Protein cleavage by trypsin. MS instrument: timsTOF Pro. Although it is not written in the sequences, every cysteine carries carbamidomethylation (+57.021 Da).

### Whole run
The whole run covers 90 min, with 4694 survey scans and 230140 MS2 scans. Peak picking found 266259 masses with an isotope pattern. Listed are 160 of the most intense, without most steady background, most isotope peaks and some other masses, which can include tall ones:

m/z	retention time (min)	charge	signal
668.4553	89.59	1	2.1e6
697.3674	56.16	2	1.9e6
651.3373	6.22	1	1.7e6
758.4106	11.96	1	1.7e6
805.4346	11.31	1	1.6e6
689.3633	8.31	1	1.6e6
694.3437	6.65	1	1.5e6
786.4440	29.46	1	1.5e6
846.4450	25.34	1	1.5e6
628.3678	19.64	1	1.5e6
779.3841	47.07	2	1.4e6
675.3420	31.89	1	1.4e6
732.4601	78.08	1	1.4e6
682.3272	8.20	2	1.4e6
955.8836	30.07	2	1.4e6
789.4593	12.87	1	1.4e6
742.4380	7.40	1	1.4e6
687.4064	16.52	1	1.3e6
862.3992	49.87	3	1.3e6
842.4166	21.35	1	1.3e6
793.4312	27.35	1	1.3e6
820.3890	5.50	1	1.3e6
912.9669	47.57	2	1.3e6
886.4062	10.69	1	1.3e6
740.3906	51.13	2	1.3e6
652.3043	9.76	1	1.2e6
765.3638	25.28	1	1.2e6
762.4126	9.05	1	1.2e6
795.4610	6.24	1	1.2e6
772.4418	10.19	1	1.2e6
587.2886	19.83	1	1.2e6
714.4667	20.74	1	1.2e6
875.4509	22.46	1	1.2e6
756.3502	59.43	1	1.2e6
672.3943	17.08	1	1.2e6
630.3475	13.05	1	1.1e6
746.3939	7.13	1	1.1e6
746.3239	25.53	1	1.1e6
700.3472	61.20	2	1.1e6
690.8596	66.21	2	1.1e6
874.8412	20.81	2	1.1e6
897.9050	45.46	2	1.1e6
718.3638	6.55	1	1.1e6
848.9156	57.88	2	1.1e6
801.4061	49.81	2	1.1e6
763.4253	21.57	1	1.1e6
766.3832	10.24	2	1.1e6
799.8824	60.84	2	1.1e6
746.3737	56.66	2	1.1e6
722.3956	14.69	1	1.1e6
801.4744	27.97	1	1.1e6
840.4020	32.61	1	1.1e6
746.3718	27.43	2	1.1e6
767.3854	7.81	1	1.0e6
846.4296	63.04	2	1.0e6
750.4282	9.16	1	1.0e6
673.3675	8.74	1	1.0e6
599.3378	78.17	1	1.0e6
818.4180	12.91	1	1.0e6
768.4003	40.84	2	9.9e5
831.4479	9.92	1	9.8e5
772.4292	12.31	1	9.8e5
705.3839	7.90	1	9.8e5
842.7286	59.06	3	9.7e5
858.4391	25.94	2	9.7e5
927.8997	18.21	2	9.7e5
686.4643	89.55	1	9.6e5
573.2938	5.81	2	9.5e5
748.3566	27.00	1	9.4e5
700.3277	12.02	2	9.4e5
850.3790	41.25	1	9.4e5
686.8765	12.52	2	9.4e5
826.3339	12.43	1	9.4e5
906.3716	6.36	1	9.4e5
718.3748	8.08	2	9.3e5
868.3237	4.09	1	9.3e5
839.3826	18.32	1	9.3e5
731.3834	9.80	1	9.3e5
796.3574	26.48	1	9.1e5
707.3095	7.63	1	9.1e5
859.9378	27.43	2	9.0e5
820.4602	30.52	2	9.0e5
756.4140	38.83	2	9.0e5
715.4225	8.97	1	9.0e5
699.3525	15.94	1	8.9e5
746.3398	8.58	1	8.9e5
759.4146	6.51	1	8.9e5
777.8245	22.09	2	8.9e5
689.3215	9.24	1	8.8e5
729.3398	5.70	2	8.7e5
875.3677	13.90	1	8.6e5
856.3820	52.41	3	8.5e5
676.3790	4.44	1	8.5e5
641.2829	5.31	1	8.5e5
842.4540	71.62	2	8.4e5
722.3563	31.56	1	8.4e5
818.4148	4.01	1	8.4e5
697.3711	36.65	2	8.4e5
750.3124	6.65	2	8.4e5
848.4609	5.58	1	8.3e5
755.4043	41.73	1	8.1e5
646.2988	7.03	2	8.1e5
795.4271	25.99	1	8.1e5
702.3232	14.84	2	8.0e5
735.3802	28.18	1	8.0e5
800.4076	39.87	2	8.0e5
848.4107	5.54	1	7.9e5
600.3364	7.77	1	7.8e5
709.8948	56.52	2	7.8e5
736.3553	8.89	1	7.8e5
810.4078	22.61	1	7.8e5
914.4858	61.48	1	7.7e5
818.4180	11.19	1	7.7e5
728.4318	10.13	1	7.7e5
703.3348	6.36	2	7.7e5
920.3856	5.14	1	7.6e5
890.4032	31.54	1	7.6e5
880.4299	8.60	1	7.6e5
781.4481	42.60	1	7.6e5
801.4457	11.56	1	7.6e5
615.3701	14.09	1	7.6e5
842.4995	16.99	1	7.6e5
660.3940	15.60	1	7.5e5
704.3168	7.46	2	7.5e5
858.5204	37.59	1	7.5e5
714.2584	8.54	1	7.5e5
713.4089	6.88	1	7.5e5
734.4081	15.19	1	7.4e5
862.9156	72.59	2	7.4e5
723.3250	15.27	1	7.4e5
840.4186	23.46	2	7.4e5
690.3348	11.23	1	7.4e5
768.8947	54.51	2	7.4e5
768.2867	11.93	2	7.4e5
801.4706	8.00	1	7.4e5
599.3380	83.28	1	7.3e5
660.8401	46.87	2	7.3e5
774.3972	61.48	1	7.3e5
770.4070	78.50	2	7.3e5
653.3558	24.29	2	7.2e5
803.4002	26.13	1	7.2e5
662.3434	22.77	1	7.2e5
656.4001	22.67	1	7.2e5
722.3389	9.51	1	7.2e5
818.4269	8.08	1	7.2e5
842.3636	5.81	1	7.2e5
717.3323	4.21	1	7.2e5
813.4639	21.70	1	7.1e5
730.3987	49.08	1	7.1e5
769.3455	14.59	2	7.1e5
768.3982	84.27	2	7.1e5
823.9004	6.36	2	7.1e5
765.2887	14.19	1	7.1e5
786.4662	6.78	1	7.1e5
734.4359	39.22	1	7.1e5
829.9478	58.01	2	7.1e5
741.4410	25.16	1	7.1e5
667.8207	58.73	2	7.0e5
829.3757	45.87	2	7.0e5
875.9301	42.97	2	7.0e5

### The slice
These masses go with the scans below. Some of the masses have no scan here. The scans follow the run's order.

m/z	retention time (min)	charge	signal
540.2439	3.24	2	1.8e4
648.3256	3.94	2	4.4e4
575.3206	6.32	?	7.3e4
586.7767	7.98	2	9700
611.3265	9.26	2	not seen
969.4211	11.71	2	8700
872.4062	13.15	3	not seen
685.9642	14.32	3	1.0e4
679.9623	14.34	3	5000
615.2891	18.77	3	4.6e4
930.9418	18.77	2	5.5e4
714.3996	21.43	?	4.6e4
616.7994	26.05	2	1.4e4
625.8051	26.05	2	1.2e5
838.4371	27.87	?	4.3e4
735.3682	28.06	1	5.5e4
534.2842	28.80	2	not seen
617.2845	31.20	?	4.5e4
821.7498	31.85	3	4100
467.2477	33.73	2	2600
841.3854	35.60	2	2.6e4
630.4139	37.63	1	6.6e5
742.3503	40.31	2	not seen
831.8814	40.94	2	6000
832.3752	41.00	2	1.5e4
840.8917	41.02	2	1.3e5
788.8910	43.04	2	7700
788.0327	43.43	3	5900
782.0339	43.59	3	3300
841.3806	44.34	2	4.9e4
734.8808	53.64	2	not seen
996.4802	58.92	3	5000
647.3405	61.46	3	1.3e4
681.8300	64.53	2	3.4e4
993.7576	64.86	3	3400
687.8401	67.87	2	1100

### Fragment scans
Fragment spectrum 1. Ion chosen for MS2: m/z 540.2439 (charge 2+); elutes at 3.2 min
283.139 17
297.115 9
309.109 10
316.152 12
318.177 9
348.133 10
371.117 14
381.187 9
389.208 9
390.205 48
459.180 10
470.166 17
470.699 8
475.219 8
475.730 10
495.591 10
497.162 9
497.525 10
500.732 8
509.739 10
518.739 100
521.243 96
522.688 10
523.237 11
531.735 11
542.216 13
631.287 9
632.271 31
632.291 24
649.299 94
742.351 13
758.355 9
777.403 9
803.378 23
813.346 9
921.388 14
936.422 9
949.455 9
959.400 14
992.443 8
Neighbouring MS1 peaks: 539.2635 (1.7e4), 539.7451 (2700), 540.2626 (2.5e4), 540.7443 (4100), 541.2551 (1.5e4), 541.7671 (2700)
Matched peaks: no ion series assigned
Sequence: no peptide assigned

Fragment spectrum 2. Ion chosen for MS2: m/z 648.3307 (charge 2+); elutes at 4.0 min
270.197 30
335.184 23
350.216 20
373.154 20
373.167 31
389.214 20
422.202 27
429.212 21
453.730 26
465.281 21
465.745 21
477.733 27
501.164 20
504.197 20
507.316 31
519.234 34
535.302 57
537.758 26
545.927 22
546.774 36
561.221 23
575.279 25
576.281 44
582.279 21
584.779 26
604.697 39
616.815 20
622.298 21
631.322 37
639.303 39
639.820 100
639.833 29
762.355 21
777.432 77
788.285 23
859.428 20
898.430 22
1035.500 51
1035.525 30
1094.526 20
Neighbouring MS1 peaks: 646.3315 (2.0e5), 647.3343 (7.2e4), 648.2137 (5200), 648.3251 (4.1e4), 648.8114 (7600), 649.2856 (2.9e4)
Matched peaks: 519.234 -> y4+, 898.430 -> y7+, 270.197 -> b2+, 535.302 -> b4+, 777.432 -> b6+, 389.214 -> b6++, 453.730 -> b7++, 1035.525 -> b8+, 575.279 -> b9++, 373.167 -> y3-NH3+, 639.820 -> precursor-NH3++
Sequence: RLQHLEEENK
Reliability: good
Not ruled out: -

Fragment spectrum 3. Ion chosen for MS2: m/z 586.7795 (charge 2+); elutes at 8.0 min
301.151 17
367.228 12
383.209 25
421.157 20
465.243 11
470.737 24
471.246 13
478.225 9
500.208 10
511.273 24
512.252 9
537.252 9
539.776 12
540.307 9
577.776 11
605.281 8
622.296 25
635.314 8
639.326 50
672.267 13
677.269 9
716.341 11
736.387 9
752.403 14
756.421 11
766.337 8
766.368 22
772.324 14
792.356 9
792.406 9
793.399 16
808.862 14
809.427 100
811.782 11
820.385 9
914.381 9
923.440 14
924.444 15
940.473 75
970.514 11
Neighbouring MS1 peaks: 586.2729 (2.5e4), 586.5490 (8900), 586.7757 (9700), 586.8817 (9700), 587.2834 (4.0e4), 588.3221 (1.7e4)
Matched peaks: 383.209 -> y3+, 511.273 -> y4+, 639.326 -> y5+, 752.403 -> y6+, 809.427 -> y7+, 940.473 -> y8+, 470.737 -> y8++, 421.157 -> b4+, 622.296 -> y5-NH3+, 792.406 -> y7-NH3+, 923.440 -> y8-NH3+, 577.776 -> precursor-H2O++, 924.444 -> y8-NH3+ M+1
Sequence: TMMGLQQAHR
Reliability: firm
Not ruled out: -

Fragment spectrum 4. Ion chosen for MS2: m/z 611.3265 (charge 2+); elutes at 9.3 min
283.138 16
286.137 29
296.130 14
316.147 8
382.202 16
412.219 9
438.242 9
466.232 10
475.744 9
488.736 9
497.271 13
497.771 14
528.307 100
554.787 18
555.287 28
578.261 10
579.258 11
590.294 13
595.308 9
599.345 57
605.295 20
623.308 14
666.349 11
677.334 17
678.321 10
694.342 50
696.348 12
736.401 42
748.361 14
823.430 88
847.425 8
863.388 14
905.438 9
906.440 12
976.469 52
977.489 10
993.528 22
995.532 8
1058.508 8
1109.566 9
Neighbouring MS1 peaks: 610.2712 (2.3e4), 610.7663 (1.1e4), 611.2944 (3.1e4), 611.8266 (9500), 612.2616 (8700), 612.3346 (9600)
Matched peaks: 528.307 -> y5+, 599.345 -> y6+, 736.401 -> y7+, 823.430 -> y8+, 412.219 -> y8++, 993.528 -> y10+, 497.271 -> y10++, 554.787 -> y11++, 286.137 -> b3+, 623.308 -> b6+, 694.342 -> b7+, 905.438 -> b9+, 976.469 -> b10+, 488.736 -> b10++, 605.295 -> b6-H2O+, 1058.508 -> b11-NH3+, 595.308 -> a6+, 666.349 -> a7+, 283.138 -> internal-APN, 296.130 -> internal-SHA, 382.202 -> internal-PNAV, 497.771 -> y10++ M+1
Sequence: LDGISHAPNAVK
Reliability: firm
Not ruled out: -

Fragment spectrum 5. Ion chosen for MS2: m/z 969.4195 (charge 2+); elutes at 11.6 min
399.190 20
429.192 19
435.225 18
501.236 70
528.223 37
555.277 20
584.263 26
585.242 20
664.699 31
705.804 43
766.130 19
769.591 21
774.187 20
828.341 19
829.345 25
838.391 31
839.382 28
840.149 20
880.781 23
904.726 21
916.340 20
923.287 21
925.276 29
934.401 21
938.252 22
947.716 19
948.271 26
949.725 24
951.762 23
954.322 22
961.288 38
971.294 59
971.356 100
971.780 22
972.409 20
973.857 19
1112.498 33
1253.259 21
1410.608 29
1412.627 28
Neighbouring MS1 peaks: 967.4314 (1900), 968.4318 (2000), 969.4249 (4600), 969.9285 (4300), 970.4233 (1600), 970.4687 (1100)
Matched peaks: 501.236 -> y5+, 828.341 -> y8+, 1410.608 -> y15+, 705.804 -> y15++, 399.190 -> b4+, 528.223 -> b5+, 838.391 -> b9+
Sequence: APTEEPGGVGSQPDDGDGPR
Reliability: good
Not ruled out: -

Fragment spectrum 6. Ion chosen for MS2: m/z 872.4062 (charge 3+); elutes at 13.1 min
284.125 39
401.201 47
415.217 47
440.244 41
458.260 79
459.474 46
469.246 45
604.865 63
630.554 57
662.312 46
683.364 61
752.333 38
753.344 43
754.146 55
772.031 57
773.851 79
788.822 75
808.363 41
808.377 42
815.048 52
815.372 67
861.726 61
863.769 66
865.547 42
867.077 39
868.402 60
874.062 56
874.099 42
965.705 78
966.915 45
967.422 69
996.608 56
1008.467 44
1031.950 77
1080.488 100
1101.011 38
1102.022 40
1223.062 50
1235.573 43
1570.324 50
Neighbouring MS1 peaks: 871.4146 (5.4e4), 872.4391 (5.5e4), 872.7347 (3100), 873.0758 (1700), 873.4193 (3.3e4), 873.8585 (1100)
Matched peaks: 458.260 -> y4+, 683.364 -> y6+, 868.402 -> y16++, 1101.011 -> y20++, 772.031 -> y21+++, 815.048 -> y22+++, 415.217 -> b4+, 440.244 -> y4-H2O+, 752.333 -> y14-H2O++, 284.125 -> b3-H2O+, 808.377 -> b15-NH3++
Sequence: ATELAEHQTIDQAHSNADQPPVDK
Reliability: tentative
Not ruled out: -

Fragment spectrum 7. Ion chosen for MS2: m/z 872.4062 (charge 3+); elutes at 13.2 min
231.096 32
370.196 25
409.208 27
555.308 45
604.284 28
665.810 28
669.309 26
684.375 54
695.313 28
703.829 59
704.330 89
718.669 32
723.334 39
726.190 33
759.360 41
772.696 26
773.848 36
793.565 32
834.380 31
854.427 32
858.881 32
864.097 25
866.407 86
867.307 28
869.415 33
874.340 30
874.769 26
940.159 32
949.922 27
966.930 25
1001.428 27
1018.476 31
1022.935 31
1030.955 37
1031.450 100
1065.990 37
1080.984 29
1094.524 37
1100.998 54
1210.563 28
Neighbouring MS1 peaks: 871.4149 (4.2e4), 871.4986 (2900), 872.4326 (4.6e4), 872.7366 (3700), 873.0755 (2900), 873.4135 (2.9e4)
Matched peaks: 555.308 -> y5+, 869.415 -> y8+, 604.284 -> y11++, 703.829 -> y13++, 1100.998 -> y20++, 1094.524 -> b10+, 669.309 -> b12++, 966.930 -> b18++, 1030.955 -> b19++, 695.313 -> y13-NH3++, 866.407 -> precursor-H2O+++, 704.330 -> y13++ M+1
Sequence: ATELAEHQTIDQAHSNADQPPVDK
Reliability: good
Not ruled out: -

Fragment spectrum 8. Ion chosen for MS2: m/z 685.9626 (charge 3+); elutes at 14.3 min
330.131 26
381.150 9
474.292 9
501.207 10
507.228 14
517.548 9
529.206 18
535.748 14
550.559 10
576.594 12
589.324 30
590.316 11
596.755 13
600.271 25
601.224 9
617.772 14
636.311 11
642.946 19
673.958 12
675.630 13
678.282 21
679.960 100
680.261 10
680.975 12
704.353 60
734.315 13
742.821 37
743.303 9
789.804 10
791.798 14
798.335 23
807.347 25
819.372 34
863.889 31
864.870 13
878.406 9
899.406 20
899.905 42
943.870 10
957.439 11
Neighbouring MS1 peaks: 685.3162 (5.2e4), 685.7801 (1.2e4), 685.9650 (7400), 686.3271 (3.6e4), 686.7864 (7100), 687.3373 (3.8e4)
Matched peaks: 474.292 -> y4+, 589.324 -> y5+, 704.353 -> y6+, 819.372 -> y7+, 507.228 -> y9++, 535.748 -> y10++, 742.821 -> y13++, 807.347 -> y14++, 863.889 -> y15++, 899.406 -> y16++, 330.131 -> b3+, 791.798 -> b14++, 734.315 -> y13-NH3++, 798.335 -> y14-H2O++, 679.960 -> precursor-H2O+++, 381.150 -> internal-EHN
Sequence: EEAIEHNYGGHDDDLSVR
Reliability: firm
Not ruled out: -

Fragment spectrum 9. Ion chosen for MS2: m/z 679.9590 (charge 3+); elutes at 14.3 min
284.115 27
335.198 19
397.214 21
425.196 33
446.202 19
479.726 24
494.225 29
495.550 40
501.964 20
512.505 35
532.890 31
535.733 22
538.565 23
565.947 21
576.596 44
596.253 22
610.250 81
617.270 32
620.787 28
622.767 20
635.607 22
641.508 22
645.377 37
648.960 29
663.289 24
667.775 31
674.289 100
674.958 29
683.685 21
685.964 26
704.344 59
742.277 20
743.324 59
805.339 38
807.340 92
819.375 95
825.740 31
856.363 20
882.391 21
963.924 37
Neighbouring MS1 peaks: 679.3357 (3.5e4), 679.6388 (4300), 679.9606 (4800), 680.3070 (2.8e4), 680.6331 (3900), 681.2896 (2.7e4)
Matched peaks: 704.344 -> y6+, 819.375 -> y7+, 535.733 -> y10++, 617.270 -> y11++, 674.289 -> y12++, 807.340 -> y14++, 963.924 -> y17++, 425.196 -> b4+, 805.339 -> b7+, 610.250 -> b11++, 667.775 -> b12++, 284.115 -> a3+
Sequence: [Glu->pyro-Glu]-EEAIEHNYGGHDDDLSVR
Reliability: tentative
Not ruled out: -

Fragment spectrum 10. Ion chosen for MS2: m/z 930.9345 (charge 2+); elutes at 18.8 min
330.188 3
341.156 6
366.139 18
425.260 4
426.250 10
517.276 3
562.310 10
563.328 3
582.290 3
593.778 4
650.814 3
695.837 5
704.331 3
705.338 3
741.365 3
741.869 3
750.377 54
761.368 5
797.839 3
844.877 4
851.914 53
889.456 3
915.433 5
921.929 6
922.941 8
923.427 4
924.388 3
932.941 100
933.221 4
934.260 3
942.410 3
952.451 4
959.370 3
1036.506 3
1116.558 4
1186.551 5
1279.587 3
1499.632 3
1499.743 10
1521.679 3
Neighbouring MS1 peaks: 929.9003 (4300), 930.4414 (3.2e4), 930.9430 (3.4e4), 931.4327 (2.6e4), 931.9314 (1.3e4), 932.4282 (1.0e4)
Matched peaks: 425.260 -> y3+, 562.310 -> y4+, 1036.506 -> y8+, 1279.587 -> y10+, 704.331 -> y11++, 341.156 -> b3+, 582.290 -> b5+, 921.929 -> precursor-H2O++
Sequence: GPWLQQDNCSLHHLR
Reliability: good
Not ruled out: -

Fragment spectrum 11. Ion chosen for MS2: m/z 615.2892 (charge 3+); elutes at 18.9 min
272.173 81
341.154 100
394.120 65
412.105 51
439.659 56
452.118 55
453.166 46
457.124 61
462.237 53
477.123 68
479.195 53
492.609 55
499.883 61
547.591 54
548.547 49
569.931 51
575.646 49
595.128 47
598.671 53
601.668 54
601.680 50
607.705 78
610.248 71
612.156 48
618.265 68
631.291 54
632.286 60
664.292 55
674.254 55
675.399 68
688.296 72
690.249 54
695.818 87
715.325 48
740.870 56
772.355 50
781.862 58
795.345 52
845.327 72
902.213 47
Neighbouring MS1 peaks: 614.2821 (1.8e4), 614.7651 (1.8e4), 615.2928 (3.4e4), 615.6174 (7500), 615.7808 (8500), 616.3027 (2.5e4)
Matched peaks: no ion series assigned
Sequence: not identified

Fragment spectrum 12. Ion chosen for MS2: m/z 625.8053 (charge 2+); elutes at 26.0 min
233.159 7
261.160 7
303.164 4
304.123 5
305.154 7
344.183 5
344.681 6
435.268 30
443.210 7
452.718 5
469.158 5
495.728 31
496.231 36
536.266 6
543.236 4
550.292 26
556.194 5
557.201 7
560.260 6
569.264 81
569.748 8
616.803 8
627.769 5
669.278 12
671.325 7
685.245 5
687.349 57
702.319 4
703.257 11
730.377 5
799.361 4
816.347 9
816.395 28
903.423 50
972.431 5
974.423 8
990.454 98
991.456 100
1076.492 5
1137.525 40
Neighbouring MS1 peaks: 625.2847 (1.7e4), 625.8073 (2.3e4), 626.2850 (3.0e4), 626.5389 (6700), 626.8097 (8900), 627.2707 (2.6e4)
Matched peaks: 435.268 -> y3+, 550.292 -> y4+, 687.349 -> y5+, 344.183 -> y5++, 816.395 -> y6+, 903.423 -> y7+, 990.454 -> y8+, 495.728 -> y8++, 1137.525 -> y9+, 569.264 -> y9++, 261.160 -> b2+, 816.347 -> b7+, 1076.492 -> b9+, 305.154 -> y2-NH3+, 799.361 -> y6-NH3+, 443.210 -> y7-H2O++, 972.431 -> y8-H2O+, 560.260 -> y9-H2O++, 233.159 -> a2+, 616.803 -> precursor-H2O++, 496.231 -> y8++ M+1, 991.456 -> y8+ M+1
Sequence: IFSSEHDIFR
Reliability: firm
Not ruled out: -

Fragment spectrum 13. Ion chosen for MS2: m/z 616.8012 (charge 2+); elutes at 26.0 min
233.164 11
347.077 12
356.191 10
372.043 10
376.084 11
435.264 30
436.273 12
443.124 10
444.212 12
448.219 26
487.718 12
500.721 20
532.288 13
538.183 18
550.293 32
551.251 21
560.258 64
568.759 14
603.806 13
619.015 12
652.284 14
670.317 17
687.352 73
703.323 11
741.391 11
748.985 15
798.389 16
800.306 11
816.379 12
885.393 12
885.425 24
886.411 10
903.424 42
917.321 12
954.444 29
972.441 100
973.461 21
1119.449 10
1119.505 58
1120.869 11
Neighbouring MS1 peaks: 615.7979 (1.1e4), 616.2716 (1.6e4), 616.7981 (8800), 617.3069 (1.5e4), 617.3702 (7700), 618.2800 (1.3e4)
Against scan 12, this peptide measures about 18.01 Da lighter. Recurring here: that scan's y3+, y4+, y5+ and y7+. Moved by the same mass, divided by the ion's charge: scan 12's y8+ to 972.441, y9+ to 1119.505, y9++ to 560.258.
Matched peaks: 435.264 -> y3+, 550.293 -> y4+, 687.352 -> y5+, 903.424 -> y7+, 972.441 -> y8+, 1119.505 -> y9+, 560.258 -> y9++, 532.288 -> y4-H2O+, 670.317 -> y5-NH3+, 798.389 -> y6-H2O+, 954.444 -> y8-H2O+, 551.251 -> y9-H2O++, 233.164 -> a2+
Sequence: IFS[Dehydrated]SEHDIFR
Reliability: fair
Not ruled out: IFSSE[Dehydrated]HDIFR (speculative); IFSS[Dehydrated]EHDIFR (speculative)
The site of the modification is ambiguous.

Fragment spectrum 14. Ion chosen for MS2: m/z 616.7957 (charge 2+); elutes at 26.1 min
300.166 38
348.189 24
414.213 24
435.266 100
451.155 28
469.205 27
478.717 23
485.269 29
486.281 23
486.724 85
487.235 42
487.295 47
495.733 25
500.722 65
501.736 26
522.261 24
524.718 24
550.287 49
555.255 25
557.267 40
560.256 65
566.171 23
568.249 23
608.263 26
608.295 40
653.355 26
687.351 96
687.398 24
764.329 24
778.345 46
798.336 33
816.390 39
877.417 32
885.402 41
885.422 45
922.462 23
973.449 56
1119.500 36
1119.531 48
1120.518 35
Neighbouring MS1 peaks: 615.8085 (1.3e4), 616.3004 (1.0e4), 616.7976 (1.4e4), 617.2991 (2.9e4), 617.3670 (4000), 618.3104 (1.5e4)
Compared with scan 12, this peptide measures about 18.02 Da lighter. The peaks in common include scan 12's y3+, y4+, y5+ and y6+. Moved by the same mass, divided by the ion's charge: that scan's b7+ to 798.336, y7+ to 885.422, y8++ to 486.724, y9++ to 560.256.
Matched peaks: 435.266 -> y3+, 550.287 -> y4+, 687.351 -> y5+, 816.390 -> y6+, 885.422 -> y7+, 486.724 -> y8++, 1119.531 -> y9+, 560.256 -> y9++, 348.189 -> b3+, 798.336 -> b7+, 608.295 -> precursor-NH3++, 451.155 -> internal-S[Dehydrated]EHD
Sequence: IFSS[Dehydrated]EHDIFR
Reliability: good
Not ruled out: -

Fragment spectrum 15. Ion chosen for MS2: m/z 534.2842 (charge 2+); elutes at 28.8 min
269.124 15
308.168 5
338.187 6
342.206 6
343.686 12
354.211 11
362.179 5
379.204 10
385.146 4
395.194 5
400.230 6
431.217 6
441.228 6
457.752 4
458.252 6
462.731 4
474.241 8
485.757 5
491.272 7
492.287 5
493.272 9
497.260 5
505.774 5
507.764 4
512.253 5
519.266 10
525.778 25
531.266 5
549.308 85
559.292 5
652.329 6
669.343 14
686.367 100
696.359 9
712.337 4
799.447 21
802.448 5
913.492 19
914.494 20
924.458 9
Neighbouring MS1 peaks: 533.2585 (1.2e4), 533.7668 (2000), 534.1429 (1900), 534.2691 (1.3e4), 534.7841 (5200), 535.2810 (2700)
Matched peaks: 379.204 -> y3+, 492.287 -> y4+, 549.308 -> y5+, 686.367 -> y6+, 343.686 -> y6++, 799.447 -> y7+, 400.230 -> y7++, 913.492 -> y8+, 505.774 -> y9++, 269.124 -> b3+, 519.266 -> b5+, 362.179 -> y3-NH3+, 669.343 -> y6-NH3+, 497.260 -> y9-NH3++, 525.778 -> precursor-NH3++, 308.168 -> internal-LHG, 914.494 -> y8+ M+1
Sequence: GPNLHGLFGR
Reliability: firm
Not ruled out: -

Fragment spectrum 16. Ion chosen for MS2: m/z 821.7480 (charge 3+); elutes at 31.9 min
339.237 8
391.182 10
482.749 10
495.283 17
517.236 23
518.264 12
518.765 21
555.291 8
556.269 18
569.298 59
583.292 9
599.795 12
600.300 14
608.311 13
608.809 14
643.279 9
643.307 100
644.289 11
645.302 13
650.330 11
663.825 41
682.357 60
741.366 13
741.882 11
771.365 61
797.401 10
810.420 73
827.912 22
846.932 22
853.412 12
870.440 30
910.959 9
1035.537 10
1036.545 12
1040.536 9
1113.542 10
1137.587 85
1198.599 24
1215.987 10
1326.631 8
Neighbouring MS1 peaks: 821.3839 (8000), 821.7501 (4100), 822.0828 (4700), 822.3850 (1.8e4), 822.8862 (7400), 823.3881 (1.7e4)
Matched peaks: 643.307 -> y6+, 771.365 -> y7+, 870.440 -> y8+, 1040.536 -> y10+, 1137.587 -> y11+, 569.298 -> y11++, 583.292 -> b5+, 682.357 -> b6+, 810.420 -> b7+, 482.749 -> b9++, 1035.537 -> b10+, 518.264 -> b10++, 1198.599 -> b11+, 599.795 -> b11++, 1326.631 -> b12+, 663.825 -> b12++, 797.401 -> b15++, 846.932 -> b16++, 910.959 -> b17++, 853.412 -> y8-NH3+, 741.366 -> y14-H2O++, 495.283 -> internal-PGLVQ, 517.236 -> internal-PGAYQ, 600.300 -> b11++ M+1, 1036.545 -> b10+ M+1
Sequence: FQHAVVQPGAYQPGLVQPGADQR
Reliability: firm
Not ruled out: -

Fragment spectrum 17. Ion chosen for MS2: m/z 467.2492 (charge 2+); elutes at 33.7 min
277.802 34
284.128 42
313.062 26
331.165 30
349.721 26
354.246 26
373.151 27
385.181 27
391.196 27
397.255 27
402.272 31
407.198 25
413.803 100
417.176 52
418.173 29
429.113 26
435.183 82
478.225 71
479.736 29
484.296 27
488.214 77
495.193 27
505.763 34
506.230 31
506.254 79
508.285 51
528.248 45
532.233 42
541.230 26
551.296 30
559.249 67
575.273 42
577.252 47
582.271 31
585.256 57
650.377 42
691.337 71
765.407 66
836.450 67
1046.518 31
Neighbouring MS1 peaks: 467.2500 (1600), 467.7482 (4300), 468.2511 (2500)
Matched peaks: 402.272 -> y4+, 650.377 -> y6+, 765.407 -> y7+, 836.450 -> y8+, 284.128 -> b3+, 532.233 -> b5+, 585.256 -> b6-H2O+, 391.196 -> internal-TFAA, 435.183 -> internal-ADTF
Sequence: PADTFAALK
Reliability: good
Not ruled out: -

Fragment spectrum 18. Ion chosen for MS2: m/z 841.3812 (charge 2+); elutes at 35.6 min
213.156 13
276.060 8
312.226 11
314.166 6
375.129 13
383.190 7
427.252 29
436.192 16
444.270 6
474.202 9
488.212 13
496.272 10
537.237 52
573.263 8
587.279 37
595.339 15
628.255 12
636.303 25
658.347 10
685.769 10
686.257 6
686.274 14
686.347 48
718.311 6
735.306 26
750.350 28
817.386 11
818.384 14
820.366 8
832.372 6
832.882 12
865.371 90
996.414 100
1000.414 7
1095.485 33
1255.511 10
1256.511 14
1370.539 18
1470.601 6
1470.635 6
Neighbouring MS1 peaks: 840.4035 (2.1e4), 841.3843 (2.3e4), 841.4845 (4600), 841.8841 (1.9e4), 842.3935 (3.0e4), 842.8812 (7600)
Matched peaks: 436.192 -> y3+, 537.237 -> y4+, 636.303 -> y5+, 750.350 -> y6+, 865.371 -> y7+, 996.414 -> y8+, 1095.485 -> y9+, 1255.511 -> y10+, 628.255 -> y10++, 1370.539 -> y11+, 685.769 -> y11++, 735.306 -> y12++, 213.156 -> b2+, 312.226 -> b3+, 427.252 -> b4+, 587.279 -> b5+, 686.347 -> b6+, 817.386 -> b7+, 832.372 -> precursor-H2O++, 832.882 -> precursor-NH3++, 276.060 -> internal-DC, 314.166 -> internal-VVD, 375.129 -> internal-VDC, 686.274 -> y11++ M+1, 1256.511 -> y10+ M+1
Sequence: LVVDCVMN[Deamidated]NVTCTR
Reliability: good
Not ruled out: -

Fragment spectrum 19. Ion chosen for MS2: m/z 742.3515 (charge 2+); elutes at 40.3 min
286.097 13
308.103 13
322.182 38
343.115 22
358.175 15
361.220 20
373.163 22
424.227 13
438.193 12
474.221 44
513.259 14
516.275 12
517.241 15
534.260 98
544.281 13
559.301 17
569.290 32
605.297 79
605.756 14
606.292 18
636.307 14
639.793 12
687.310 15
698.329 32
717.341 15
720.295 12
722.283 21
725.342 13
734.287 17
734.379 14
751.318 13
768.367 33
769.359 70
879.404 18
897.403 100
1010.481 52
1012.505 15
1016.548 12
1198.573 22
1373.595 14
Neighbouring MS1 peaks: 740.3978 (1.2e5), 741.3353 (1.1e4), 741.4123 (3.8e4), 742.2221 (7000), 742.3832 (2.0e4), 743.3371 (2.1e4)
Matched peaks: 322.182 -> y2+, 534.260 -> y4+, 605.297 -> y5+, 768.367 -> y6+, 897.403 -> y7+, 1010.481 -> y8+, 1198.573 -> y10+, 373.163 -> b4+, 474.221 -> b5+, 879.404 -> b8+, 517.241 -> y4-NH3+, 569.290 -> b6-H2O+, 698.329 -> b7-H2O+
Sequence: LGDSTIEYAPDFR
Reliability: firm
Not ruled out: -

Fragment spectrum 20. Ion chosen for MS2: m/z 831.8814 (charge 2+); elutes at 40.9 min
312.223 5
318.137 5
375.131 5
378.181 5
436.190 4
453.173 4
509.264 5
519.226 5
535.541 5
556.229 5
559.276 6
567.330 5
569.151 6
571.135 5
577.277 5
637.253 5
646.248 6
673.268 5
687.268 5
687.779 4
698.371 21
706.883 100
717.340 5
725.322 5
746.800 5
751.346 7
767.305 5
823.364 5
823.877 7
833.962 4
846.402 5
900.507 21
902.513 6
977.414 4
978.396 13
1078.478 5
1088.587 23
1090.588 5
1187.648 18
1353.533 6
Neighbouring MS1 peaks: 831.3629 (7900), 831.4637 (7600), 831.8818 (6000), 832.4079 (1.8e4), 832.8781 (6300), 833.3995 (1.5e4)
Matched peaks: 436.190 -> y3+, 519.226 -> y4+, 977.414 -> y8+, 312.223 -> b3+, 823.364 -> precursor-NH3++
Sequence: LVVDCVMNNVT[Dehydrated]CTR
Reliability: speculative
Not ruled out: -

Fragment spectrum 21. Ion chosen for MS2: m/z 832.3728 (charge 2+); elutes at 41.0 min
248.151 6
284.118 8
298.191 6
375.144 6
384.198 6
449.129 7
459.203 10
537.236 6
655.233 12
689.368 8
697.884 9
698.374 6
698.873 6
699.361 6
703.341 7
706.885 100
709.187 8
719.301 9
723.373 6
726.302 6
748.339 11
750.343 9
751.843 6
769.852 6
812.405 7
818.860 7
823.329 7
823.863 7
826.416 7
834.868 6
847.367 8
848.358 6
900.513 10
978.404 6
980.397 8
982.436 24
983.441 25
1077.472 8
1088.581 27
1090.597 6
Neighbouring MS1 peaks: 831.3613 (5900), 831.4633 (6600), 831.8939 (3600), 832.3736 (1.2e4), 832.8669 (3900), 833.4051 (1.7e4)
Matched peaks: 537.236 -> y4+, 750.343 -> y6+, 847.367 -> y7+, 978.404 -> y8+, 1077.472 -> y9+, 726.302 -> y12++, 823.863 -> precursor-NH3++
Sequence: LVVDCVMN[Ammonia-loss]NVTCTR
Reliability: speculative
Not ruled out: -

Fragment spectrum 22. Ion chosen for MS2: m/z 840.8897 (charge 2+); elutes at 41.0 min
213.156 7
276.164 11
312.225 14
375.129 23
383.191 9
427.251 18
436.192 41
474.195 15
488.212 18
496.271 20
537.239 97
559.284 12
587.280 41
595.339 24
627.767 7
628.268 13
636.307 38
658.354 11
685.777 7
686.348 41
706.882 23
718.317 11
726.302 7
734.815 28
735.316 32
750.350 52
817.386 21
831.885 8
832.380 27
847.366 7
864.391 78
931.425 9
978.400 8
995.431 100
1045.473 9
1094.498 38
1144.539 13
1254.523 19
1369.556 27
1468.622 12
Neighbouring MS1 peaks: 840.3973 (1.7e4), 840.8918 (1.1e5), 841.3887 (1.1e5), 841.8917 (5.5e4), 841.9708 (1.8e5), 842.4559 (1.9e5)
Against scan 18, this peptide measures about 0.98 Da lighter. Shared peaks include that scan's b4+, b5+, b6+, b7+, y3+, y4+, y5+ and y6+. Moved by the same mass, divided by the ion's charge: that scan's y7+ to 864.391, y8+ to 995.431, y9+ to 1094.498, y10+ to 1254.523, y10++ to 627.767.
Matched peaks: 276.164 -> y2+, 436.192 -> y3+, 537.239 -> y4+, 636.307 -> y5+, 750.350 -> y6+, 864.391 -> y7+, 995.431 -> y8+, 1094.498 -> y9+, 1254.523 -> y10+, 627.767 -> y10++, 1369.556 -> y11+, 1468.622 -> y12+, 734.815 -> y12++, 213.156 -> b2+, 312.225 -> b3+, 427.251 -> b4+, 587.280 -> b5+, 686.348 -> b6+, 817.386 -> b7+, 931.425 -> b8+, 1045.473 -> b9+, 1144.539 -> b10+, 847.366 -> y7-NH3+, 978.400 -> y8-NH3+, 726.302 -> y12-NH3++, 559.284 -> a5+, 658.354 -> a6+, 831.885 -> precursor-H2O++, 832.380 -> precursor-NH3++, 375.129 -> internal-VDC, 474.195 -> internal-VVDC, 735.316 -> y12++ M+1
Sequence: LVVDCVMNNVTCTR
Reliability: firm
Not ruled out: -

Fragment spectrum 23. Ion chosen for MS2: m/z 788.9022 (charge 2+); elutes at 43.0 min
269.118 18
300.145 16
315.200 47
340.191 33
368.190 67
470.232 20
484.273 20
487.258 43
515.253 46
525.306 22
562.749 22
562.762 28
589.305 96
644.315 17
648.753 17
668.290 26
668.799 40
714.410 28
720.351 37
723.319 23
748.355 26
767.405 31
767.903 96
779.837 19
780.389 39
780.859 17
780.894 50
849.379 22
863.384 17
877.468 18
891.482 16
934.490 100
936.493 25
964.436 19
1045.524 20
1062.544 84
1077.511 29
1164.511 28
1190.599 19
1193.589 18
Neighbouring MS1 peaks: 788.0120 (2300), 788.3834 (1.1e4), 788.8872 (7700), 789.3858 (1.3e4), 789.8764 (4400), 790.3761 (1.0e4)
Matched peaks: 315.200 -> y3+, 714.410 -> y6+, 877.468 -> y7+, 934.490 -> y8+, 1062.544 -> y9+, 269.118 -> b3+, 368.190 -> b4+, 515.253 -> b5+, 863.384 -> b8+, 1045.524 -> y9-NH3+, 487.258 -> a5+, 780.389 -> precursor-NH3++, 780.894 -> precursor-NH3++ M+1
Sequence: GPNVFQGYLK[Carbamyl]DPAK
Reliability: tentative
Not ruled out: -

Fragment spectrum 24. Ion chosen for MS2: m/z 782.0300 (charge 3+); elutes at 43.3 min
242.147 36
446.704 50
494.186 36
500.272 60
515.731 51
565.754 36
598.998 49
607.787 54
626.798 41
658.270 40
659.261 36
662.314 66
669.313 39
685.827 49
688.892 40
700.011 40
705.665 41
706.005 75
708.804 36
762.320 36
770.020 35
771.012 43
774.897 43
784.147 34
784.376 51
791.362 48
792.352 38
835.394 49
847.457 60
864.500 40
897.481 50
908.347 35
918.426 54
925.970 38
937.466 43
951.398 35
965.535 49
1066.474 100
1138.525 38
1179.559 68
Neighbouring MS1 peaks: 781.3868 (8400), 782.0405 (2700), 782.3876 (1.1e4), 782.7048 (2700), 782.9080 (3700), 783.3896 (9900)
Matched peaks: 662.314 -> y5+, 791.362 -> y6+, 446.704 -> y7++, 1066.474 -> y9+, 1179.559 -> y10+, 494.186 -> b4+, 951.398 -> b9+, 658.270 -> b6-H2O+, 659.261 -> b6-NH3+
Sequence: DNTYS[Dehydrated]LSSTLTLSSTEYQSHK
Reliability: speculative
Not ruled out: DNTYSLSSTLT[Dehydrated]LSSTEYQSHK (speculative); DNTYSLSST[Dehydrated]LTLSSTEYQSHK (speculative)
The site of the modification is ambiguous.

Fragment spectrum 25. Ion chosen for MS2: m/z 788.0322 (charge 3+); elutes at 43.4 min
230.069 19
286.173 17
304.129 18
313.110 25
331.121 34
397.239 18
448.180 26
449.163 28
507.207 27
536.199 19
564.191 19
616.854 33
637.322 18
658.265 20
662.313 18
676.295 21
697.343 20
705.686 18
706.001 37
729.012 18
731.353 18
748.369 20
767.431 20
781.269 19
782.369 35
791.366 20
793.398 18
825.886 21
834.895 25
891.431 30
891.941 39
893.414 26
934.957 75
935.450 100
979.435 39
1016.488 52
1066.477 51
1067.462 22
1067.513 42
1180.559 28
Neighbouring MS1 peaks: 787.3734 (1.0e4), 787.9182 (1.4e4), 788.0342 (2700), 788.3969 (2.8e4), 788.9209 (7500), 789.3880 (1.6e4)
Matched peaks: 662.313 -> y5+, 791.366 -> y6+, 979.435 -> y8+, 1066.477 -> y9+, 697.343 -> y12++, 834.895 -> y15++, 891.431 -> y16++, 934.957 -> y17++, 1016.488 -> y18++, 331.121 -> b3+, 825.886 -> y15-H2O++, 313.110 -> b3-H2O+, 564.191 -> b5-NH3+, 676.295 -> b6-H2O+, 891.941 -> y16++ M+1
Sequence: DNTYSLSSTLTLSSTEYQSHK
Reliability: good
Not ruled out: -

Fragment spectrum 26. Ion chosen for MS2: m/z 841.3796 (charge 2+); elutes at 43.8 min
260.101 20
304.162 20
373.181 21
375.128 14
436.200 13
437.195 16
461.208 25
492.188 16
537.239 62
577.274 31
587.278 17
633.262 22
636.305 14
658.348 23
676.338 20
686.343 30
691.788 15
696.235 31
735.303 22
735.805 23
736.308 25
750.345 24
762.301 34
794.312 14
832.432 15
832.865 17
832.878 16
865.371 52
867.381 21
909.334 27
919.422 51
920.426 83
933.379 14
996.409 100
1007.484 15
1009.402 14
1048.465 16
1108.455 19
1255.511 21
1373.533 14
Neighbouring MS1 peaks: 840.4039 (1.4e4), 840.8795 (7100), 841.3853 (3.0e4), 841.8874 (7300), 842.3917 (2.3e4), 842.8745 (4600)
The same precursor as scan 18, but 8 min later. The peaks in common include scan 18's b6+, y4+, y5+, y6+, y7+, y8+, y10+ and y12++.
Matched peaks: 537.239 -> y4+, 636.305 -> y5+, 750.345 -> y6+, 865.371 -> y7+, 996.409 -> y8+, 1255.511 -> y10+, 735.303 -> y12++, 587.278 -> b5+, 686.343 -> b6+, 658.348 -> a6+, 832.865 -> precursor-NH3++, 375.128 -> internal-VDC, 735.805 -> y12++ M+1, 736.308 -> y12++ M+2
Sequence: LVVDCVMN[Deamidated]NVTCTR
Reliability: good
Not ruled out: -

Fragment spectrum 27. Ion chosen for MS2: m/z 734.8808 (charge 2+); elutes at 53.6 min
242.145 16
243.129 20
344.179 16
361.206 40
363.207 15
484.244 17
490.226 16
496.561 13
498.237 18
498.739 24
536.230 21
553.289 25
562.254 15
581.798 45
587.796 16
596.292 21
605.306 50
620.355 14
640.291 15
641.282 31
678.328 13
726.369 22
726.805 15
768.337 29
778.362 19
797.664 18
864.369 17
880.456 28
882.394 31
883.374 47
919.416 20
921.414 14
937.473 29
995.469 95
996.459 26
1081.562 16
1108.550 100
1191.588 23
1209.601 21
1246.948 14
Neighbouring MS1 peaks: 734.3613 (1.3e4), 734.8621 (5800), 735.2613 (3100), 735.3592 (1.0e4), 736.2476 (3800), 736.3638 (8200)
Matched peaks: 361.206 -> y3+, 768.337 -> b7+, 882.394 -> b8+, 995.469 -> b9+, 498.237 -> b9++, 1108.550 -> b10+, 1209.601 -> b11+, 605.306 -> b11++, 242.145 -> y2-H2O+, 243.129 -> y2-NH3+, 344.179 -> y3-NH3+, 864.369 -> b8-H2O+, 1191.588 -> b11-H2O+, 596.292 -> b11-H2O++, 726.369 -> precursor-NH3++
Sequence: ESVTDHVNLITQL
Reliability: fair
Not ruled out: -

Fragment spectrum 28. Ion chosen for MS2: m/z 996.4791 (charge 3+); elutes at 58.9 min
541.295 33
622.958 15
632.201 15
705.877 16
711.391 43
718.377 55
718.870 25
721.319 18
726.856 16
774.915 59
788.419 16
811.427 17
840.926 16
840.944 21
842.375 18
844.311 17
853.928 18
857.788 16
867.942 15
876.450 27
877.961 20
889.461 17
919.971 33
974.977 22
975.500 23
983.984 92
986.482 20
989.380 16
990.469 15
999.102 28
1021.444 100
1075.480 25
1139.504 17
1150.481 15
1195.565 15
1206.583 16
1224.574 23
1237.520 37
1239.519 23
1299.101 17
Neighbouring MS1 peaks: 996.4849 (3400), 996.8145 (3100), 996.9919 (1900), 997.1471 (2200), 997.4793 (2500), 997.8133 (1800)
Matched peaks: 1021.444 -> y8+, 1150.481 -> y9+, 1237.520 -> y10+, 1195.565 -> y21++, 541.295 -> b5+, 711.391 -> b7+, 718.377 -> b14++, 774.915 -> b15++, 983.984 -> b19++, 974.977 -> b19-H2O++, 975.500 -> b19-NH3++, 990.469 -> precursor-H2O+++
Sequence: AEIQVGLKPGQGEQLMASEPCWWTSGK
Reliability: good
Not ruled out: -

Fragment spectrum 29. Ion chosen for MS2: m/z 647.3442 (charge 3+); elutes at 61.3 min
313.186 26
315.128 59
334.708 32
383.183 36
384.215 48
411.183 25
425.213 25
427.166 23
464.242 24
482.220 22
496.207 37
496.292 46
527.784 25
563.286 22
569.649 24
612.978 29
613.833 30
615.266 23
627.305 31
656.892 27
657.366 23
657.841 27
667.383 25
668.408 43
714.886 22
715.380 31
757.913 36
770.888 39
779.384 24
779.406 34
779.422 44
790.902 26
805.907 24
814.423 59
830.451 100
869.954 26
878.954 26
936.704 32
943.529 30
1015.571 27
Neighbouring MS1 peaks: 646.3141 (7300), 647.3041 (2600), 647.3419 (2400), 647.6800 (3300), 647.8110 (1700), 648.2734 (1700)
Matched peaks: 496.292 -> y4+, 667.383 -> y5+, 830.451 -> y6+, 943.529 -> y7+, 657.366 -> y11++, 714.886 -> y12++, 814.423 -> y14++, 313.186 -> b3+, 384.215 -> b4+, 627.305 -> b6+, 805.907 -> y14-NH3++, 869.954 -> y15-NH3++, 315.128 -> internal-AQD
Sequence: LAQAQDALDALYK[Carbamyl]HLAR
Reliability: tentative
Not ruled out: -

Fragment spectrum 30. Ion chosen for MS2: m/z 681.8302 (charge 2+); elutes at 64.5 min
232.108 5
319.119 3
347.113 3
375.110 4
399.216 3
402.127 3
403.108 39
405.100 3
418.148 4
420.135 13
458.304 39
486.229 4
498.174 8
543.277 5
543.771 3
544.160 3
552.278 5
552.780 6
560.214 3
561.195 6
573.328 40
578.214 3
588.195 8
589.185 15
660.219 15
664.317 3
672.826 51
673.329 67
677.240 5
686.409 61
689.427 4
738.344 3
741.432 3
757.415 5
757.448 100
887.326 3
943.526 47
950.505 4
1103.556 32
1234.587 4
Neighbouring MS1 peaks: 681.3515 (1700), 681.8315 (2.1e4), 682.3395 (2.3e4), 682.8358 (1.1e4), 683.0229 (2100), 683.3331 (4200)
Matched peaks: 458.304 -> y4+, 573.328 -> y5+, 686.409 -> y6+, 757.448 -> y7+, 943.526 -> y8+, 1103.556 -> y9+, 552.278 -> y9++, 1234.587 -> y10+, 420.135 -> b3+, 677.240 -> b5+, 543.277 -> y9-H2O++, 543.771 -> y9-NH3++, 402.127 -> b3-H2O+, 403.108 -> b3-NH3+, 588.195 -> b4-H2O+, 589.185 -> b4-NH3+, 660.219 -> b5-NH3+, 232.108 -> a2+, 672.826 -> precursor-H2O++, 319.119 -> internal-CW-CO, 347.113 -> internal-CW, 399.216 -> internal-LDGL, 418.148 -> internal-CWA, 486.229 -> internal-WALD, 552.780 -> y9++ M+1, 673.329 -> precursor-H2O++ M+1
Sequence: QMCWALDGLLR
Reliability: firm
Not ruled out: -

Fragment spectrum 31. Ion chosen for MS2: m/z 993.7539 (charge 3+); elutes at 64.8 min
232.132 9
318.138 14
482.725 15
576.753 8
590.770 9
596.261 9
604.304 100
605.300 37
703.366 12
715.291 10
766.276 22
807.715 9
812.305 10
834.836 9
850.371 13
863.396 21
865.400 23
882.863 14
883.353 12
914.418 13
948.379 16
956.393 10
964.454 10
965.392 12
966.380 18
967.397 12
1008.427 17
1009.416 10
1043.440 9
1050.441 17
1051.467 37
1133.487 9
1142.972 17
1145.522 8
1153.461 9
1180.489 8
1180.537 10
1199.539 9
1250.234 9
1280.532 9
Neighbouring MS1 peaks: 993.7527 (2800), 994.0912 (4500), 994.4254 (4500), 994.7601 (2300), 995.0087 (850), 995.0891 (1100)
Matched peaks: 604.304 -> y6+, 703.366 -> y7+, 863.396 -> y8+, 964.454 -> y9+, 482.725 -> y9++, 1051.467 -> y10+, 850.371 -> y16++, 914.418 -> y17++, 766.276 -> b6+, 966.380 -> b8+, 1280.532 -> b10+, 1180.537 -> y11-H2O+, 590.770 -> y11-H2O++, 948.379 -> b8-H2O+
Sequence: QANCEYSIWQGDESLFSTCVPSTSGR
Reliability: good
Not ruled out: -

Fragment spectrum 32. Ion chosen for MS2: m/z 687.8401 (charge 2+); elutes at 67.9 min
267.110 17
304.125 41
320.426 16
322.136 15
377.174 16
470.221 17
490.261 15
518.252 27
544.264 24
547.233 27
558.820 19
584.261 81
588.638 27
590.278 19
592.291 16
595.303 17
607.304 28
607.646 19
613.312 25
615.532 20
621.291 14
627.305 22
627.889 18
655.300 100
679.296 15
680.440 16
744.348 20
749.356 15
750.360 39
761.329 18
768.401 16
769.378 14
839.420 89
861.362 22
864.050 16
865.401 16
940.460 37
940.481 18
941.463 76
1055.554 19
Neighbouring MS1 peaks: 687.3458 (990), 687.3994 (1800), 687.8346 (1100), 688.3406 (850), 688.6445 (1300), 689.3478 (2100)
Matched peaks: 584.261 -> y5+, 655.300 -> y6+, 768.401 -> y7+, 839.420 -> y8+, 940.481 -> y9+, 322.136 -> b3+, 607.304 -> b6+, 267.110 -> y2-H2O+, 750.360 -> y7-H2O+, 304.125 -> b3-H2O+, 518.252 -> b5-H2O+
Sequence: SSFITALAGELEH
Reliability: firm
Not ruled out: -

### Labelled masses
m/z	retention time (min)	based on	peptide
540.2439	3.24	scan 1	unassigned
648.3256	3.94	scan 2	RLQHLEEENK
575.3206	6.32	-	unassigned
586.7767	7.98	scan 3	TMMGLQQAHR
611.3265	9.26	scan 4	LDGISHAPNAVK
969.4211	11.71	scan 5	APTEEPGGVGSQPDDGDGPR
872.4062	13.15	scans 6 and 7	ATELAEHQTIDQAHSNADQPPVDK
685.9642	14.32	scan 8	EEAIEHNYGGHDDDLSVR
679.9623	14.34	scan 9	[Glu->pyro-Glu]-EEAIEHNYGGHDDDLSVR (only a guess)
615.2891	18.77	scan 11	unassigned
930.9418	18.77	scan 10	GPWLQQDNCSLHHLR
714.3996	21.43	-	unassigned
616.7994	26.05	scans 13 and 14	IFSS[Dehydrated]EHDIFR
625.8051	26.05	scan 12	IFSSEHDIFR
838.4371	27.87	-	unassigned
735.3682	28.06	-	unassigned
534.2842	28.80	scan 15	GPNLHGLFGR
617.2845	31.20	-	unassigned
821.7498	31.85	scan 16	FQHAVVQPGAYQPGLVQPGADQR
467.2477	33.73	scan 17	PADTFAALK
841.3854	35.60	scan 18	LVVDCVMN[Deamidated]NVTCTR
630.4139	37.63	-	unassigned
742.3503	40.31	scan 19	LGDSTIEYAPDFR
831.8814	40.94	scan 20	LVVDCVMNNVT[Dehydrated]CTR (only a guess)
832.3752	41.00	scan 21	LVVDCVMN[Ammonia-loss]NVTCTR (only a guess)
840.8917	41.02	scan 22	LVVDCVMNNVTCTR
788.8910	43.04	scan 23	GPNVFQGYLK[Carbamyl]DPAK (only a guess)
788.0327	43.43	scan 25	DNTYSLSSTLTLSSTEYQSHK
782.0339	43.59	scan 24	DNTYS[Dehydrated]LSSTLTLSSTEYQSHK (only a guess)
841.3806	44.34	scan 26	LVVDCVMN[Deamidated]NVTCTR
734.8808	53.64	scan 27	ESVTDHVNLITQL (uncertain)
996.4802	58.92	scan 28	AEIQVGLKPGQGEQLMASEPCWWTSGK
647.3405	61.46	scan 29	LAQAQDALDALYK[Carbamyl]HLAR (only a guess)
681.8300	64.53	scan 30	QMCWALDGLLR
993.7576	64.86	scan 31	QANCEYSIWQGDESLFSTCVPSTSGR
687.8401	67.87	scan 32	SSFITALAGELEH